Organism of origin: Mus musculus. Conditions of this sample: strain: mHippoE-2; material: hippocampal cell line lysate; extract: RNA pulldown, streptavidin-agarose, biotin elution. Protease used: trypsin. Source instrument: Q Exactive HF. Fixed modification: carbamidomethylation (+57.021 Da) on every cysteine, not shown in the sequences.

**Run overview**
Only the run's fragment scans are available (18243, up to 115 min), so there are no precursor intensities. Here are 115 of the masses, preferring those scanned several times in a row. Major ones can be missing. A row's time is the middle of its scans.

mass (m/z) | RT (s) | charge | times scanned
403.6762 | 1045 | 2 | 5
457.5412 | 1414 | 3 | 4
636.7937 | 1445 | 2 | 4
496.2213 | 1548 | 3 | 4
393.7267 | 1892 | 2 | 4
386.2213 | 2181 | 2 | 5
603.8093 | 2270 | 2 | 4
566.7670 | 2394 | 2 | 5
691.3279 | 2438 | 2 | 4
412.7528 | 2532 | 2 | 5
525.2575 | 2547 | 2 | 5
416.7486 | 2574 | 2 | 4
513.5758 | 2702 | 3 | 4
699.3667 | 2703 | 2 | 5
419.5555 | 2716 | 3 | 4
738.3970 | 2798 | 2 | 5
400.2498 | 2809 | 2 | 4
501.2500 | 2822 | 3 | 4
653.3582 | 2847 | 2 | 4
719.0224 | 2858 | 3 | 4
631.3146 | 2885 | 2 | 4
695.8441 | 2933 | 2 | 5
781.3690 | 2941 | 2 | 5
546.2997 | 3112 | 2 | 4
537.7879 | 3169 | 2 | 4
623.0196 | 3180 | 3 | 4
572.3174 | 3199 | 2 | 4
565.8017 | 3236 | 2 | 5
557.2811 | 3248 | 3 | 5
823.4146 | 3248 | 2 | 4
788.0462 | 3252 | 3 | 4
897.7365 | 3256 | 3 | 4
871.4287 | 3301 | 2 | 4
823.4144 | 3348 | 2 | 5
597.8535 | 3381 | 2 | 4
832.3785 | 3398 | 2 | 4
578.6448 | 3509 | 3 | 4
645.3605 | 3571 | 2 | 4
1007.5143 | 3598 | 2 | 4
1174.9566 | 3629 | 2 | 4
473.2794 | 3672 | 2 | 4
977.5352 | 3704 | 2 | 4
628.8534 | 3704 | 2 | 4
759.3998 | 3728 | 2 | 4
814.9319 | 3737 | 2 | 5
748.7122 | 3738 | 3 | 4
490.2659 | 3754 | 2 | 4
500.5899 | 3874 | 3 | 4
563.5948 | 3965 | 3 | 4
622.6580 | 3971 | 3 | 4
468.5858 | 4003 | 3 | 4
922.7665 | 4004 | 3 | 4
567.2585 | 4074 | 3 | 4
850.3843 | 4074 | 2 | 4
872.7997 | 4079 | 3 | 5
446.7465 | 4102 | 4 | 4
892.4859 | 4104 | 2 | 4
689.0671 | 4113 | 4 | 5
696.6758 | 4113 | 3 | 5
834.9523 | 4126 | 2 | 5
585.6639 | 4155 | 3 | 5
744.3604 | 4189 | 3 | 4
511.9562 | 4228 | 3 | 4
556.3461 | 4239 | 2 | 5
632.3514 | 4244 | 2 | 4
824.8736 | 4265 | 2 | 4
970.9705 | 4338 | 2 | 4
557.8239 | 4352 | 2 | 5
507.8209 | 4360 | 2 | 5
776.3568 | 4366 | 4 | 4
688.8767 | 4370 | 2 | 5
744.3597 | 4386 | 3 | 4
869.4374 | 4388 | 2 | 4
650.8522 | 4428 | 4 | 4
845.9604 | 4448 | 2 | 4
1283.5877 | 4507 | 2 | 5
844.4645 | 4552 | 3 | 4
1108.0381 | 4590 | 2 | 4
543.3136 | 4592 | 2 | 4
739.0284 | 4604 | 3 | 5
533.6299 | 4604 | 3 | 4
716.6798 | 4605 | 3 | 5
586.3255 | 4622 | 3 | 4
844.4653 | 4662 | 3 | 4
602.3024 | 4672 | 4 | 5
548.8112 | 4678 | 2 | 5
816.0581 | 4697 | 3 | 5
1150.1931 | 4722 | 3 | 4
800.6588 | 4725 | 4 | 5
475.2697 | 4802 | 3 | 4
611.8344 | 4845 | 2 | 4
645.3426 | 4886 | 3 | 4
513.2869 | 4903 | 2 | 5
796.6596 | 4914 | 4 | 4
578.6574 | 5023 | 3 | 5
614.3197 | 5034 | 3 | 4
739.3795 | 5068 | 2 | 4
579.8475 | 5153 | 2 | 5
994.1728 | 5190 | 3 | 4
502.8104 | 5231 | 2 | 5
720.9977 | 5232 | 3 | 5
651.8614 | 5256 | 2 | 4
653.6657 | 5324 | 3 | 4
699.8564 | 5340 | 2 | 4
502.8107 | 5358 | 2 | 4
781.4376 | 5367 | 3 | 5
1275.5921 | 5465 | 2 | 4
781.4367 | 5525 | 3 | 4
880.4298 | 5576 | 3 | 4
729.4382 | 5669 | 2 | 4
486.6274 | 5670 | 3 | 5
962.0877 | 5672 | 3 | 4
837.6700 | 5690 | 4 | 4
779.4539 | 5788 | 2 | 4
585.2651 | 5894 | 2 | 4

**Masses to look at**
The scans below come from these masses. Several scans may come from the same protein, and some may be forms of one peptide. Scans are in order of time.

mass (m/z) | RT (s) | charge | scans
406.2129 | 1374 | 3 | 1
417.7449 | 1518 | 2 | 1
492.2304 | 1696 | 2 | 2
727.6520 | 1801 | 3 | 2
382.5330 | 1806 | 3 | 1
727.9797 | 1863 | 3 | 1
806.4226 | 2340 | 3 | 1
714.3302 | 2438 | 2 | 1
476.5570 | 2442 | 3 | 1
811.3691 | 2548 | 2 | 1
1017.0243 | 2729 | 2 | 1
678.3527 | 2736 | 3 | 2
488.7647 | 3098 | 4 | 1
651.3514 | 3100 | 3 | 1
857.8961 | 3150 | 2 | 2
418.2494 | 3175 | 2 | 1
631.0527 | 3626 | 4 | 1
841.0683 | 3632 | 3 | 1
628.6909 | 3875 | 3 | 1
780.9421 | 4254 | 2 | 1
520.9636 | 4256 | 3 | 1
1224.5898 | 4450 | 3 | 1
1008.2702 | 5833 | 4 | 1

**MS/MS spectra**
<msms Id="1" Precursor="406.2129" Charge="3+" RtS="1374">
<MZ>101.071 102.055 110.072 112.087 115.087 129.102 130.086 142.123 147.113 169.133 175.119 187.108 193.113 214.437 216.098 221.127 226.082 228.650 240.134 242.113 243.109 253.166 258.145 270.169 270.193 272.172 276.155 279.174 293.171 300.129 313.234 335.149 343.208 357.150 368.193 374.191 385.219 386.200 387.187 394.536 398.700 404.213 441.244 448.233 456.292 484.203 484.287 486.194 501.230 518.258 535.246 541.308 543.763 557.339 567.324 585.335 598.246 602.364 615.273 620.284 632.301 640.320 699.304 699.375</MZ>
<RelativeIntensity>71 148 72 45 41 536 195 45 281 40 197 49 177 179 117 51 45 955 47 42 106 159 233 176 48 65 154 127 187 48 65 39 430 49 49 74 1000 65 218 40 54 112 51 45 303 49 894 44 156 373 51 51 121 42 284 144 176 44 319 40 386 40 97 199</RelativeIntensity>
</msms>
Call: IRDVTNNQEK
Confidence: 99%
Identified fragments:
147.11,y1
276.16,y2
404.21,y3
518.26,y4
632.30,y5
270.19,b2
385.22,b3
193.11,b3++
484.29,b4
585.34,b5
293.17,b5++
699.38,b6
129.10,y1-H2O
130.09,y1-NH3
258.15,y2-H2O
386.20,y3-H2O
387.19,y3-NH3
501.23,y4-NH3
615.27,y5-NH3
543.76,y9-NH3++
253.17,b2-NH3
368.19,b3-NH3
567.32,b5-H2O
398.70,b7-NH3++
456.29,a4
557.34,a5
216.10,int TN
243.11,int NQ
357.15,int NNQ
486.19,int NNQE
101.07,Q immonium
102.06,E immonium
112.09,R-NH3 immonium

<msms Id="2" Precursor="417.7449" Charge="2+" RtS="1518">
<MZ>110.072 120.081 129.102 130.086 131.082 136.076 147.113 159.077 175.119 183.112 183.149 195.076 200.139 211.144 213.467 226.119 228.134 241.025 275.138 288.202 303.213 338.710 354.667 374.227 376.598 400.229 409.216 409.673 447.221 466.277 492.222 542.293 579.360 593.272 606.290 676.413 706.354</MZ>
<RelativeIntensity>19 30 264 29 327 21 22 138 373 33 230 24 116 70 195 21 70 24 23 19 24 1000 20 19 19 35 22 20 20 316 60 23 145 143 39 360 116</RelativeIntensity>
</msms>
Call: SAPIYKR
Confidence: 99%
Identified fragments:
175.12,y1
303.21,y2
466.28,y3
579.36,y4
676.41,y5
338.71,y5++
374.23,y6++
159.08,b2
131.08,a2
228.13,a3
183.15,int PI-CO
211.14,int PI
136.08,Y immonium

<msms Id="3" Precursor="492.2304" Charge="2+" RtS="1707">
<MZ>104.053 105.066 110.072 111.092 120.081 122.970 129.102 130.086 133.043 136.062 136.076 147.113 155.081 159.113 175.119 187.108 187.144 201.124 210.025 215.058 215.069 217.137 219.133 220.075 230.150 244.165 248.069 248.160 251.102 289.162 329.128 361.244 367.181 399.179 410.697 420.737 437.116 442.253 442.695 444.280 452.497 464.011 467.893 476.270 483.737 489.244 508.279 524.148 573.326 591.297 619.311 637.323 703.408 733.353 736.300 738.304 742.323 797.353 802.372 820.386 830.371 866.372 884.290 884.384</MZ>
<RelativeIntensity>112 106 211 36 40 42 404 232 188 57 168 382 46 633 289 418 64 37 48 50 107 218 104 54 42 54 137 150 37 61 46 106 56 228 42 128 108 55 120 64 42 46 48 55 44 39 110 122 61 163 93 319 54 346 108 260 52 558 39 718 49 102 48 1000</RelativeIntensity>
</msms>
Call: VSCEM(+15.99)LTK
Confidence: 99%
Identified fragments:
147.11,y1
248.16,y2
361.24,y3
508.28,y4
637.32,y5
797.35,y6
399.18,y6++
884.38,y7
442.70,y7++
187.11,b2
736.30,b6
129.10,y1-H2O
130.09,y1-NH3
230.15,y2-H2O
444.28,y4-CH4SO
573.33,y5-CH4SO
619.31,y5-H2O
733.35,y6-CH4SO
367.18,y6-CH4SO++
820.39,y7-CH4SO
866.37,y7-H2O
410.70,y7-CH4SO++
329.13,b3-H2O
159.11,a2
220.08,int SC-CO
248.07,int SC
437.12,int CEM(+15.99)
524.15,int SCEM(+15.99)
104.05,M immonium
133.04,C(cam) immonium

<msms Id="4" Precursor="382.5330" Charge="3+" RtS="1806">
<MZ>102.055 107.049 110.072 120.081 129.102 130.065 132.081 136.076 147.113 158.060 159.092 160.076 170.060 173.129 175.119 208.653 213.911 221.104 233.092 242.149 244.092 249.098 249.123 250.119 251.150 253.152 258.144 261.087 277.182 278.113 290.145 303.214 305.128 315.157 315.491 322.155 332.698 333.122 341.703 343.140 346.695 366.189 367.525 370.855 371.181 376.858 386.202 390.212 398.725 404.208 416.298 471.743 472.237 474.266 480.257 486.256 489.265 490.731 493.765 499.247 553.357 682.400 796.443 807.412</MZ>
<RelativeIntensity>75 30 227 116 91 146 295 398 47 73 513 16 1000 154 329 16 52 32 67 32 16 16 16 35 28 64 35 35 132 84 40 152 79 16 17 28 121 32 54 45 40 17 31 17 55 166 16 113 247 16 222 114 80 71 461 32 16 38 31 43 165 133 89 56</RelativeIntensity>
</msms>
Call: WYNEHLKR
Confidence: 99%
Identified fragments:
175.12,y1
303.21,y2
416.30,y3
208.65,y3++
553.36,y4
277.18,y4++
682.40,y5
341.70,y5++
796.44,y6
398.73,y6++
480.26,y7++
332.70,y5-H2O++
390.21,y6-NH3++
471.74,y7-NH3++
322.16,a2
376.86,parent-NH3+++
244.09,int NE
250.12,int YN-CO
251.15,int HL
278.11,int YN
102.06,E immonium
110.07,H immonium
136.08,Y immonium
159.09,W immonium

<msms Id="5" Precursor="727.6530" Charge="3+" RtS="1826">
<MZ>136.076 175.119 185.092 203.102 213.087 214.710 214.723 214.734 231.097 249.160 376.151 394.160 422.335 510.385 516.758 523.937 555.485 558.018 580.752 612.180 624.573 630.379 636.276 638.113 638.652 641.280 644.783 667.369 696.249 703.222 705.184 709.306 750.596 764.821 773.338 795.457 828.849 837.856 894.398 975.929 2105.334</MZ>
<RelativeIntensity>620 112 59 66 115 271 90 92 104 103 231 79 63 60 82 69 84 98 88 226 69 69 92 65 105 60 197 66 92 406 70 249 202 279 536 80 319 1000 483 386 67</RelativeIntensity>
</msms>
Call: ETYIEQEQGENANDRNDR
Confidence: 90%
Identified fragments:
175.12,y1
580.75,y10++
644.78,y11++
709.31,y12++
773.34,y13++
837.86,y14++
894.40,y15++
975.93,y16++
231.10,b2
394.16,b3
764.82,y13-NH3++
828.85,y14-H2O++
213.09,b2-H2O
376.15,b3-H2O
203.10,a2
136.08,Y immonium

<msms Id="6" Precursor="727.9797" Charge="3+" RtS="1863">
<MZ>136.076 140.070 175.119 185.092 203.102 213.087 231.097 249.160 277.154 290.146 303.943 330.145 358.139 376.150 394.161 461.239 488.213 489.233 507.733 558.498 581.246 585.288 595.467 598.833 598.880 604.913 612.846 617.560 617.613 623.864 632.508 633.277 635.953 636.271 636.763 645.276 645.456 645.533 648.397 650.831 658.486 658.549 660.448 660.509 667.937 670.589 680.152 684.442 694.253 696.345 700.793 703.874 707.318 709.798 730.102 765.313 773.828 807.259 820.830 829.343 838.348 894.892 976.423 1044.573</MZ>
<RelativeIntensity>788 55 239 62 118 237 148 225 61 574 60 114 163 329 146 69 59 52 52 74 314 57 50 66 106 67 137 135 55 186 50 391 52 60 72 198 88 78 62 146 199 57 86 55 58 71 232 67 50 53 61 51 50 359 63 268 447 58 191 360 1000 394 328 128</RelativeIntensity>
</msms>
Relative to scan 5, this peptide measures about 0.98 Da heavier. Shared peaks include scan 5's b2, b3 and y1. Moved by the same mass, divided by the ion's charge: that scan's y10++ to 581.25, y11++ to 645.28, y12++ to 709.80, y13++ to 773.83, y14++ to 838.35.
Call: ETYIEQEQGENANDRN(+0.98)DR
Confidence: 90%
Identified fragments:
175.12,y1
290.15,y2
488.21,y8++
581.25,y10++
645.28,y11++
709.80,y12++
773.83,y13++
838.35,y14++
894.89,y15++
976.42,y16++
231.10,b2
394.16,b3
330.15,y5-NH3++
636.27,y11-H2O++
636.76,y11-NH3++
700.79,y12-H2O++
765.31,y13-NH3++
829.34,y14-H2O++
213.09,b2-H2O
376.15,b3-H2O
489.23,b4-H2O
203.10,a2
249.16,int YI-CO
277.15,int YI
136.08,Y immonium

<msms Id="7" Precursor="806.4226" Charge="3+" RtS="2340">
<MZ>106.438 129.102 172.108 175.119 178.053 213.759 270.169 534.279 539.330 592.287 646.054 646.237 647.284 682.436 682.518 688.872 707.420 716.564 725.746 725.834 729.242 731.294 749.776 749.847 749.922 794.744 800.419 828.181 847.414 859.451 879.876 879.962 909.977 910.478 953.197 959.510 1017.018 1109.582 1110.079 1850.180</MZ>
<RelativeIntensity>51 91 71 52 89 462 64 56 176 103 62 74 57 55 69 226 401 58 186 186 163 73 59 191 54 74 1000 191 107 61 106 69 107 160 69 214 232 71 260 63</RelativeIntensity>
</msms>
Call: QAGKDVTLRDEPGSQQPAPGPIR
Confidence: 90%
Identified fragments:
175.12,y1
539.33,y5
270.17,y5++
707.42,y7
859.45,y16++
909.98,y17++
959.51,y18++
1109.58,y21++
534.28,b10-NH3++
847.41,b16-NH3++
172.11,a2
800.42,parent-H2O+++
910.48,y17++ isotope

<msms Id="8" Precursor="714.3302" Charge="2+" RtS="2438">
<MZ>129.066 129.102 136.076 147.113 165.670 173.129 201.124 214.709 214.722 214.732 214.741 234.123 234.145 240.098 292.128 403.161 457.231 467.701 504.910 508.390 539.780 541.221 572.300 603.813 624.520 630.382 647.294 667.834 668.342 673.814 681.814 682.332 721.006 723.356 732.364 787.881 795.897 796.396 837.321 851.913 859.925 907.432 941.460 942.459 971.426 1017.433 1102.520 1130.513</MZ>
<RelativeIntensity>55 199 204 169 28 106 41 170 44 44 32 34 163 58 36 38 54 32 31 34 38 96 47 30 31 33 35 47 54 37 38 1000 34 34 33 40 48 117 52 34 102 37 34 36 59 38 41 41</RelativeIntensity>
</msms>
Call: NWRPYCGM(+15.99)LSK
Confidence: 98%
Identified fragments:
147.11,y1
234.15,y2
971.43,y8
457.23,b3
467.70,b7++
541.22,b8++
129.10,y1-H2O
907.43,y8-CH4SO
1017.43,b8-CH4SO
1130.51,b9-CH4SO
682.33,parent-CH4SO++
136.08,Y immonium

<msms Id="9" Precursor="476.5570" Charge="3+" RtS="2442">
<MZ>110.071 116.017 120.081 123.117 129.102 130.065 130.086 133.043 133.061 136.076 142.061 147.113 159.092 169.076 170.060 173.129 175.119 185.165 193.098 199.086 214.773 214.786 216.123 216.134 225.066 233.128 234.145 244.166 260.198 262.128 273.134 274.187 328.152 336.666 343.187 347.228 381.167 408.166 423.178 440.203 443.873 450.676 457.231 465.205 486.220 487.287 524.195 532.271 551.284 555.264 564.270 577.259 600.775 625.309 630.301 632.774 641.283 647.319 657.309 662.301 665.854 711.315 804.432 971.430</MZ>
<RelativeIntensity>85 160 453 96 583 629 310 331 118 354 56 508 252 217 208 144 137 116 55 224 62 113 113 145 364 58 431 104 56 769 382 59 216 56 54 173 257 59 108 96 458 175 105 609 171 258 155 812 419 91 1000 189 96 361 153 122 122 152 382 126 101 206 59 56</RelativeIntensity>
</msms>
Same neutral mass as scan 8, in a different charge state and at about the same time. Recurring here: that scan's b3, y1, y2 and y8.
Call: NWRPYCGM(+15.99)LSK
Confidence: 99%
Identified fragments:
147.11,y1
234.15,y2
347.23,y3
551.28,y5
711.32,y6
971.43,y8
486.22,y8++
564.27,y9++
657.31,y10++
457.23,b3
641.28,b10++
129.10,y1-H2O
130.09,y1-NH3
216.13,y2-H2O
487.29,y5-CH4SO
647.32,y6-CH4SO
532.27,y9-CH4SO++
555.26,y9-H2O++
625.31,y10-CH4SO++
440.20,b3-NH3
273.13,a2
133.04,C(cam) immonium
136.08,Y immonium
159.09,W immonium

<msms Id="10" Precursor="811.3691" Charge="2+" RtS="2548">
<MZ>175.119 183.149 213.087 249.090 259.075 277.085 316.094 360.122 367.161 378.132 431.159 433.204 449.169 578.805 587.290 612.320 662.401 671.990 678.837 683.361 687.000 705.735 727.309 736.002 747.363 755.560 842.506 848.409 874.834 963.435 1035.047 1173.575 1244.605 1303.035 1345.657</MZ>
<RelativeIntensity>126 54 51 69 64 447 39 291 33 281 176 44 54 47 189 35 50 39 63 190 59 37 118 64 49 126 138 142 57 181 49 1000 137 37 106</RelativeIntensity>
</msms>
Call: M(+15.99)ETAPIDTSNIEER
Confidence: 99%
Identified fragments:
175.12,y1
433.20,y3
747.36,y6
848.41,y7
963.44,y8
1173.58,y10
587.29,y10++
1244.61,y11
1345.66,y12
277.09,b2
378.13,b3
449.17,b4
213.09,b2-CH4SO
259.08,b2-H2O
360.12,b3-H2O
431.16,b4-H2O
249.09,a2

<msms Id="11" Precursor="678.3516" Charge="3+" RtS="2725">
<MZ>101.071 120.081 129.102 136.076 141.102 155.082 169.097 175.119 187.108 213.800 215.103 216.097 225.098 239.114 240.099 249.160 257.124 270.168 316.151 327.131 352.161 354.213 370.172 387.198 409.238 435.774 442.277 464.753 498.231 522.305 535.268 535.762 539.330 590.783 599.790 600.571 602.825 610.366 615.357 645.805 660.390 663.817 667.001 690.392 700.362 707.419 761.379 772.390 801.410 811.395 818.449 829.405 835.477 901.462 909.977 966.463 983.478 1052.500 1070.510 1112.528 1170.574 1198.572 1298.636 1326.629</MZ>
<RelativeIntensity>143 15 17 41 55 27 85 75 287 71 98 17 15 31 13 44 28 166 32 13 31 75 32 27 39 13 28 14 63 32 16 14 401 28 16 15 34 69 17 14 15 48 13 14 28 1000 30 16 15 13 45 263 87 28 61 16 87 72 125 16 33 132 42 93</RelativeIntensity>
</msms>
Compared with scan 7, the neutral mass is about 384.21 Da lighter. The peaks in common include scan 7's y1, y5, y5++, y7 and y17++.
Call: DVTLRDEPGSQQPAPGPIR
Confidence: 99%
Identified fragments:
175.12,y1
442.28,y4
539.33,y5
270.17,y5++
610.37,y6
707.42,y7
354.21,y7++
835.48,y8
602.83,y12++
909.98,y17++
215.10,b2
316.15,b3
700.36,b6
829.41,b7
983.48,b9
1070.51,b10
535.76,b10++
1198.57,b11
599.79,b11++
1326.63,b12
663.82,b12++
522.31,y5-NH3
690.39,y7-NH3
818.45,y8-NH3
901.46,y17-NH3++
811.40,b7-H2O
1052.50,b10-H2O
590.78,b11-H2O++
187.11,a2
801.41,a7
1170.57,a11
1298.64,a12
141.10,int PA-CO
155.08,int PG
169.10,int PA
216.10,int SQ
257.12,int QQ
370.17,int PGSQ
498.23,int RDEP
101.07,Q immonium

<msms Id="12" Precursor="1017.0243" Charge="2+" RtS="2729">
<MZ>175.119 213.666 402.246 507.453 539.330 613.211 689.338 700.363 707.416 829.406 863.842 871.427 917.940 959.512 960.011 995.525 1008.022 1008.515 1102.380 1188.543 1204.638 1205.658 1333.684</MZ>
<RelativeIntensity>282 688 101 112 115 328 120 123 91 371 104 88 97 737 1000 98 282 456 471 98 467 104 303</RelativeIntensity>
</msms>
Same neutral mass as scan 11, at another charge and at about the same time. Recurring here: scan 11's b6, b7, y1, y5 and y7.
Call: DVTLRDEPGSQQPAPGPIR
Confidence: 90%
Identified fragments:
175.12,y1
539.33,y5
707.42,y7
1204.64,y12
1333.68,y13
959.51,y18++
700.36,b6
829.41,b7
1008.02,parent-H2O++
1008.52,parent-NH3++
960.01,y18++ isotope

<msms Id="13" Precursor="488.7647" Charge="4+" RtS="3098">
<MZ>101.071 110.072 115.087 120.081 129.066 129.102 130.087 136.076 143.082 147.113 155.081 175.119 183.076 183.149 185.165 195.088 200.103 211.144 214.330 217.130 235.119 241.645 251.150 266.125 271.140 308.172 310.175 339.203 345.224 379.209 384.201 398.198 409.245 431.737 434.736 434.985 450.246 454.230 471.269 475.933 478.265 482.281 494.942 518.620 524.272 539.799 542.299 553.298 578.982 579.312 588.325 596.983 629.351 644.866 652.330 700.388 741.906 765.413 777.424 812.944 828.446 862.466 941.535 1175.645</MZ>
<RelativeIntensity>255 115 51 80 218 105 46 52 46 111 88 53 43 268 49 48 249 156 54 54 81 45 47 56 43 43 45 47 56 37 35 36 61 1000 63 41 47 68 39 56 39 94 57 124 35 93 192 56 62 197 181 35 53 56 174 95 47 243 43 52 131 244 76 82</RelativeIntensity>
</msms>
Call: GAAQAAGHLPHLQAFHVAR
Confidence: 99%
Identified fragments:
175.12,y1
345.22,y3
482.28,y4
241.65,y4++
629.35,y5
700.39,y6
828.45,y7
941.54,y8
471.27,y8++
539.80,y9++
1175.65,y10
588.33,y10++
644.87,y11++
475.93,y12+++
741.91,y13++
494.94,y13+++
777.42,y14++
518.62,y14+++
812.94,y15++
542.30,y15+++
129.07,b2
200.10,b3
101.07,a2
266.13,int AGH
271.14,int AAQ
308.17,int GHL
379.21,int HLQ
384.20,int FHV
450.25,int HLQA
110.07,H immonium
120.08,F immonium

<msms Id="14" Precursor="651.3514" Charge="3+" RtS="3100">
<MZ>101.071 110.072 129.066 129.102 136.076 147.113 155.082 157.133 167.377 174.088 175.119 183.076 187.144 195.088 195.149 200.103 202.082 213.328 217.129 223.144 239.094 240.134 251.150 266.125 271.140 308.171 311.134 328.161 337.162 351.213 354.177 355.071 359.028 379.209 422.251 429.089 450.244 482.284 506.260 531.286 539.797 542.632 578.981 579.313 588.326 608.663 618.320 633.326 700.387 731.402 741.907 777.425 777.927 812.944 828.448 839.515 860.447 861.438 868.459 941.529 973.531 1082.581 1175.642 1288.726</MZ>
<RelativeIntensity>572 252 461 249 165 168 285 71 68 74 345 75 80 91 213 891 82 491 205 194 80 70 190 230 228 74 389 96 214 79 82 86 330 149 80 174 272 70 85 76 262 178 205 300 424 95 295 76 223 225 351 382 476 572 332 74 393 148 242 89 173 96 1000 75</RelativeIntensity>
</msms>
The same neutral mass as scan 13, at another charge and at about the same time. Recurring here: scan 13's y7, y8, y9++, y10, y10++, y13++, y14++ and y15++.
Call: GAAQAAGHLPHLQAFHVAR
Confidence: 99%
Identified fragments:
175.12,y1
482.28,y4
700.39,y6
828.45,y7
941.53,y8
539.80,y9++
1175.64,y10
588.33,y10++
1288.73,y11
741.91,y13++
777.43,y14++
812.94,y15++
608.66,y17+++
129.07,b2
200.10,b3
328.16,b4
506.26,b11++
531.29,y9-NH3++
868.46,y16-NH3++
311.13,b4-NH3
618.32,b13-NH3++
101.07,a2
195.09,int GH
251.15,int HL
266.13,int AGH
271.14,int AAQ
308.17,int GHL
337.16,int AAGH
379.21,int HLQ
450.24,int HLQA
110.07,H immonium
777.93,y14++ isotope

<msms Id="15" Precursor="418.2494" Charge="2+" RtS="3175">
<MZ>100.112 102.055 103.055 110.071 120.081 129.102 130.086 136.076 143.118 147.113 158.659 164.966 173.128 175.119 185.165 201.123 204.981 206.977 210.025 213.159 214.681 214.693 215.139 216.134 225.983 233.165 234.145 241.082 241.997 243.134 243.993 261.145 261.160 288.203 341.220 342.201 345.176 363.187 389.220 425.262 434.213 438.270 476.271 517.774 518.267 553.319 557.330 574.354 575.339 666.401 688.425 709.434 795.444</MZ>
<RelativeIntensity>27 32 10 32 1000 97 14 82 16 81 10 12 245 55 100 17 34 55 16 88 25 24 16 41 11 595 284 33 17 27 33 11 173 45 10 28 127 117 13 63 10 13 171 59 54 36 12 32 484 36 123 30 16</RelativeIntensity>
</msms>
Call: FLVLESK
Confidence: 99%
Identified fragments:
147.11,y1
234.15,y2
363.19,y3
476.27,y4
575.34,y5
688.43,y6
261.16,b2
129.10,y1-H2O
130.09,y1-NH3
216.13,y2-H2O
345.18,y3-H2O
557.33,y5-H2O
233.17,a2
185.17,int LV-CO
213.16,int LV
215.14,int LE-CO
243.13,int LE
342.20,int VLE
102.06,E immonium
120.08,F immonium
Likely also present: SIQEELQHLR, 3+, precursor 418.23. Ions: y1 175.12, b2 201.12, y2 288.20, y3 425.26, y4 553.32, y5 666.40, y6 795.44

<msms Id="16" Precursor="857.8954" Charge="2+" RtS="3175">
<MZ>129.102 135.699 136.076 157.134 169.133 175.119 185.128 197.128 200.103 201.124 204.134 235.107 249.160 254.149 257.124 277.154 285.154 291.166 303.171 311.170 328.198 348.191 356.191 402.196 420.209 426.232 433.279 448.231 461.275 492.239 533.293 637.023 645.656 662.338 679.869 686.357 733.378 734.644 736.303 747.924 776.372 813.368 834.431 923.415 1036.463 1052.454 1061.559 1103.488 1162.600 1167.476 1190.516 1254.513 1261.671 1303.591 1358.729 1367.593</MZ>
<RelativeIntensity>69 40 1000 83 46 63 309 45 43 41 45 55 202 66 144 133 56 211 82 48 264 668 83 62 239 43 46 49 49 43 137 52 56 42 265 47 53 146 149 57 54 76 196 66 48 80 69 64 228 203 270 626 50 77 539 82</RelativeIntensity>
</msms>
Call: LAYLSDEM(+15.99)NEIESGK
Confidence: 99%
Identified fragments:
204.13,y2
291.17,y3
420.21,y4
533.29,y5
662.34,y6
776.37,y7
923.42,y8
1052.45,y9
1167.48,y10
1254.51,y11
1367.59,y12
185.13,b2
348.19,b3
461.28,b4
129.10,y1-H2O
402.20,y4-H2O
1103.49,y10-CH4SO
1190.52,y11-CH4SO
1303.59,y12-CH4SO
157.13,a2
433.28,a4
201.12,int LS
235.11,int AY
249.16,int YL-CO
277.15,int YL
136.08,Y immonium

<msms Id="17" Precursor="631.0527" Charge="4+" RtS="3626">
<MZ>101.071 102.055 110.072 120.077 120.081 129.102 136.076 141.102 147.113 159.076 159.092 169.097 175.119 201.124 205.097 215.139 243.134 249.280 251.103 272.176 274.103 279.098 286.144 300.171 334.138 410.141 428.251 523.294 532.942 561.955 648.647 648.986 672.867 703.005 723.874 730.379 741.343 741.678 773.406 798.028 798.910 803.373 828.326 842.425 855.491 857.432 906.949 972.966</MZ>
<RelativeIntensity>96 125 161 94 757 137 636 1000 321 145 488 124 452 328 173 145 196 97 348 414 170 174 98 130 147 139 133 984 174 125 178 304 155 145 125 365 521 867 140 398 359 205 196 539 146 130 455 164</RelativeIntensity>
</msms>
Call: IWDYMESHDIADFPRPVHHR
Confidence: 99%
Identified fragments:
175.12,y1
523.29,y8++
672.87,y11++
730.38,y12++
798.91,y13++
532.94,y13+++
842.43,y14++
561.96,y14+++
906.95,y15++
648.65,y16+++
703.01,y17+++
741.34,y18+++
803.37,y19+++
300.17,b2
272.18,a2
251.10,int DY-CO
279.10,int DY
334.14,int ADF
410.14,int DYM
102.06,E immonium
110.07,H immonium
120.08,F immonium
136.08,Y immonium
159.09,W immonium
648.99,y16+++ isotope
741.68,y18+++ isotope

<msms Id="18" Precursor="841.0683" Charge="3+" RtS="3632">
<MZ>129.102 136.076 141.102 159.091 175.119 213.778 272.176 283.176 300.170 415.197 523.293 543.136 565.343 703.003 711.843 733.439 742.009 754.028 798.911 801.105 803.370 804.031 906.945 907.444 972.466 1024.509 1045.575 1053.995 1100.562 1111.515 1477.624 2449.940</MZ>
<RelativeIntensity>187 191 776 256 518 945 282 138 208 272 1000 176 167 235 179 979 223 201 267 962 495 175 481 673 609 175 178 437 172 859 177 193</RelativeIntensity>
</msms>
The same neutral mass as scan 17, in a different charge state and at about the same time. Recurring here: scan 17's b2, y1, y8++, y13++, y15++, y17+++ and y19+++.
Call: IWDYMESHDIADFPRPVHHR
Confidence: 90%
Identified fragments:
175.12,y1
1045.58,y8
523.29,y8++
798.91,y13++
906.95,y15++
972.47,y16++
1054.00,y17++
703.00,y17+++
1111.52,y18++
803.37,y19+++
300.17,b2
415.20,b3
272.18,a2
136.08,Y immonium
159.09,W immonium
907.44,y15++ isotope

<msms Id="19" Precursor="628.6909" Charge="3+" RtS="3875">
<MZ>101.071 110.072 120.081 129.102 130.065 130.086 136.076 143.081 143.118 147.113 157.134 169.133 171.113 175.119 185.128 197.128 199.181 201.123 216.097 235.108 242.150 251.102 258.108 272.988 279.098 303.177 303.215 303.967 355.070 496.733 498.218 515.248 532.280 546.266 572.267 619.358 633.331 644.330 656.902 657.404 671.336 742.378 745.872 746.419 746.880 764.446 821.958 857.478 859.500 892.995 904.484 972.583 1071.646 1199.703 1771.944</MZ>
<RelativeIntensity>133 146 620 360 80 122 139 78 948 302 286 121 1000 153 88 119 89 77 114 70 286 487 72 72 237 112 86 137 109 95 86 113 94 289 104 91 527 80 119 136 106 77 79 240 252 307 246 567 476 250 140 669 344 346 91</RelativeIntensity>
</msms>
Call: VAADSQLQVILITNDRK
Confidence: 99%
Identified fragments:
147.11,y1
303.22,y2
532.28,y4
633.33,y5
746.42,y6
859.50,y7
972.58,y8
1071.65,y9
1199.70,y10
656.90,y11++
764.45,y13++
821.96,y14++
857.48,y15++
893.00,y16++
171.11,b2
242.15,b3
572.27,b6
129.10,y1-H2O
130.09,y1-NH3
143.12,a2
143.08,int AA
216.10,int SQ
258.11,int AAD
101.07,Q immonium
657.40,y11++ isotope

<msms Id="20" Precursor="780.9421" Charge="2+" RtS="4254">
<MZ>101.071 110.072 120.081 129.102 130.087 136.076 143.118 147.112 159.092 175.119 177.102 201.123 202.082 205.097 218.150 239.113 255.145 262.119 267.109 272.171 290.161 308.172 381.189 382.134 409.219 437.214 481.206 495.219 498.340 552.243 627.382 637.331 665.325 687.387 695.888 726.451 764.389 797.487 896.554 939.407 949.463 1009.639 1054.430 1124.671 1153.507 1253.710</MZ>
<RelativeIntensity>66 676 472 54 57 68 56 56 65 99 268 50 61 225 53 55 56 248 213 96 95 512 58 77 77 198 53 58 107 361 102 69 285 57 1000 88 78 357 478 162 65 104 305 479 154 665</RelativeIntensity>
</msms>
Call: AVHEDIVAVELLPR
Confidence: 99%
Identified fragments:
175.12,y1
272.17,y2
498.34,y4
627.38,y5
726.45,y6
797.49,y7
896.55,y8
1009.64,y9
1124.67,y10
1253.71,y11
695.89,y12++
308.17,b3
437.21,b4
552.24,b5
665.33,b6
764.39,b7
255.15,y2-NH3
290.16,b3-H2O
143.12,a2
409.22,a4
637.33,a6
239.11,int HE-CO
267.11,int HE
382.13,int HED
481.21,int VHED
495.22,int HEDI
110.07,H immonium
Likely also present: GFGFVDFNSEEDAK, 2+, precursor 781.34. Ions: y1 147.11, b2 205.10, y2 218.15, b3 262.12, y8 939.41, y9 1054.43, y10 1153.51

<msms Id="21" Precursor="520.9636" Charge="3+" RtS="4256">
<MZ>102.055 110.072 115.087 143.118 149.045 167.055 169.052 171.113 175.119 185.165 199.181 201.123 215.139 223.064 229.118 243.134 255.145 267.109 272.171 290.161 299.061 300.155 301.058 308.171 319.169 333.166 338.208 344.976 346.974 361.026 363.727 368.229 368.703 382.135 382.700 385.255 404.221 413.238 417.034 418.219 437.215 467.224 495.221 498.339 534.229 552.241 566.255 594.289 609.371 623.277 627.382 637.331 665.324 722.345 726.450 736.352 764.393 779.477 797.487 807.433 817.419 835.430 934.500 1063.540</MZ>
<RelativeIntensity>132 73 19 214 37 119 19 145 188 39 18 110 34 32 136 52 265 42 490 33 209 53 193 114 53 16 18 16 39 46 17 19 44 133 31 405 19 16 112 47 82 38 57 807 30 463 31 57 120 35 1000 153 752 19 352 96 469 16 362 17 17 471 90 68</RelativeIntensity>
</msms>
The same neutral mass as scan 20, in a different charge state and at about the same time. Recurring here: that scan's b6, b7, y1, y2, y4, y5, y6 and y7.
Call: AVHEDIVAVELLPR
Confidence: 99%
Identified fragments:
175.12,y1
272.17,y2
385.26,y3
498.34,y4
627.38,y5
726.45,y6
363.73,y6++
797.49,y7
171.11,b2
308.17,b3
437.22,b4
552.24,b5
665.32,b6
333.17,b6++
764.39,b7
382.70,b7++
835.43,b8
418.22,b8++
934.50,b9
1063.54,b10
255.15,y2-NH3
368.23,y3-NH3
609.37,y5-H2O
779.48,y7-H2O
290.16,b3-H2O
534.23,b5-H2O
817.42,b8-H2O
143.12,a2
637.33,a6
807.43,a8
201.12,int DI-CO
215.14,int EL-CO
229.12,int DI
243.13,int EL
267.11,int HE
300.16,int AVE
382.14,int HED
413.24,int AVEL
495.22,int HEDI
102.06,E immonium
110.07,H immonium

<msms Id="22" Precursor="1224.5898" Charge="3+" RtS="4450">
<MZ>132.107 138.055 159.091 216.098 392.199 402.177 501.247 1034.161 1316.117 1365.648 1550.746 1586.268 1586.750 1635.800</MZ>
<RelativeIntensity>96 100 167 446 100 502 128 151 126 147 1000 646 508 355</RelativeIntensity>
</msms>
Call: SQWVAPSSVVLDDEGQNEDDVEKDEERELLLK
Confidence: 60%
Identified fragments:
1316.12,y22++
1365.65,y23++
1550.75,y27++
1586.27,y28++
1635.80,y29++
216.10,b2
402.18,b3
501.25,b4
159.09,W immonium

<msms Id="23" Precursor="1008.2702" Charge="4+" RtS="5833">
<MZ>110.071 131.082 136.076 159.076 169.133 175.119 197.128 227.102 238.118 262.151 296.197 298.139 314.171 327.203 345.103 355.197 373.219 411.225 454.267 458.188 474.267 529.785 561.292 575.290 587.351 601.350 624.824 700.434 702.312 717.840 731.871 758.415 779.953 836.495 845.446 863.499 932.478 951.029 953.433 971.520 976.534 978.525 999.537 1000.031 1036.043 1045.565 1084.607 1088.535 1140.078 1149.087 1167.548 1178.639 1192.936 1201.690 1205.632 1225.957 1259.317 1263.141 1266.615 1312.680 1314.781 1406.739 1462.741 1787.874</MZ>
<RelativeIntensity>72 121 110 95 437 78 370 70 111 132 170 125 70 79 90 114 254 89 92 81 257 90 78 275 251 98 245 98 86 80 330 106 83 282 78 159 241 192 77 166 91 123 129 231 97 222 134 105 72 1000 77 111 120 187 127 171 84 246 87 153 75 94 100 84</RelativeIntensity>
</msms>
Call: GTPVVTIVHDCQVVDIPEALVEDHDLTVDYILTPTR
Confidence: 99%
Identified fragments:
175.12,y1
373.22,y3
474.27,y4
587.35,y5
700.43,y6
863.50,y7
978.53,y8
1178.64,y10
1787.87,y15
1036.04,y18++
1149.09,y20++
1205.63,y21++
1263.14,y22++
1088.54,y28+++
1192.94,y31+++
1225.96,y32+++
159.08,b2
355.20,b4
454.27,b5
1140.08,y20-H2O++
238.12,b3-H2O
131.08,a2
327.20,a4
169.13,int PV-CO
197.13,int PV
227.10,int PE
296.20,int PVV
298.14,int PEA
314.17,int VVD
411.23,int IPEA
110.07,H immonium
136.08,Y immonium

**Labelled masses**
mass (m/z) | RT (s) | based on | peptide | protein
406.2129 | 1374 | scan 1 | IRDVTNNQEK | Dis3
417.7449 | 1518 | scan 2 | SAPIYKR | Dis3
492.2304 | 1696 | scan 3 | VSCEM(+15.99)LTK | Mthfsd
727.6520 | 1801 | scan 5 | ETYIEQEQGENANDRNDR | Dis3
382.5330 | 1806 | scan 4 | WYNEHLKR | Dis3
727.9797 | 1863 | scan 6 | ETYIEQEQGENANDRN(+0.98)DR | Dis3
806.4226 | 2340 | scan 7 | QAGKDVTLRDEPGSQQPAPGPIR | Mthfsd
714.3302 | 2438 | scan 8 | NWRPYCGM(+15.99)LSK | Dis3
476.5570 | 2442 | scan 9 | NWRPYCGM(+15.99)LSK | Dis3
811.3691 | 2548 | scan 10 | M(+15.99)ETAPIDTSNIEER | Exosc9
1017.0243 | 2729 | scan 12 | DVTLRDEPGSQQPAPGPIR | Mthfsd
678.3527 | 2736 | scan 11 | DVTLRDEPGSQQPAPGPIR | Mthfsd
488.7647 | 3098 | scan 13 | GAAQAAGHLPHLQAFHVAR | Mthfsd
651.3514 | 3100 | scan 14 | GAAQAAGHLPHLQAFHVAR | Mthfsd
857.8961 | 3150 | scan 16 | LAYLSDEM(+15.99)NEIESGK | Dis3
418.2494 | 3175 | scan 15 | FLVLESK | Mthfsd (or a close relative)
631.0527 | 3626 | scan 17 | IWDYMESHDIADFPRPVHHR | Mthfsd
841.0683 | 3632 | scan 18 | IWDYMESHDIADFPRPVHHR | Mthfsd
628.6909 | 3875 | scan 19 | VAADSQLQVILITNDRK | Dis3
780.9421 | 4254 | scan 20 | AVHEDIVAVELLPR | Dis3
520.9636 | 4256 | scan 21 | AVHEDIVAVELLPR | Dis3
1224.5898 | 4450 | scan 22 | SQWVAPSSVVLDDEGQNEDDVEKDEERELLLK (uncertain) | Dis3, if the peptide is right
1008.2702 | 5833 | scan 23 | GTPVVTIVHDCQVVDIPEALVEDHDLTVDYILTPTR | Mthfsd

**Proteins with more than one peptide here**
- Scans 1, 2, 4, 5, 6, 8, 9, 16, 19, 20 and 21: 8 peptides of Exosome complex exonuclease RRP44 (Dis3, Q9CSH3). These scans cover residues 102-118, 130-147, 155-179, 211-225, 286-299 and 352-362 of its 958 residues. Scan 22 may belong here too.
- Scans 3, 7, 11, 12, 13, 14, 15, 17, 18 and 23: 7 peptides of Methenyltetrahydrofolate synthase domain-containing protein (Mthfsd, Q3URQ7). These scans cover residues 16-35, 41-59, 74-80, 173-208, 227-234 and 247-269 of its 372 residues. 1 of the peptides could also come from a close relative.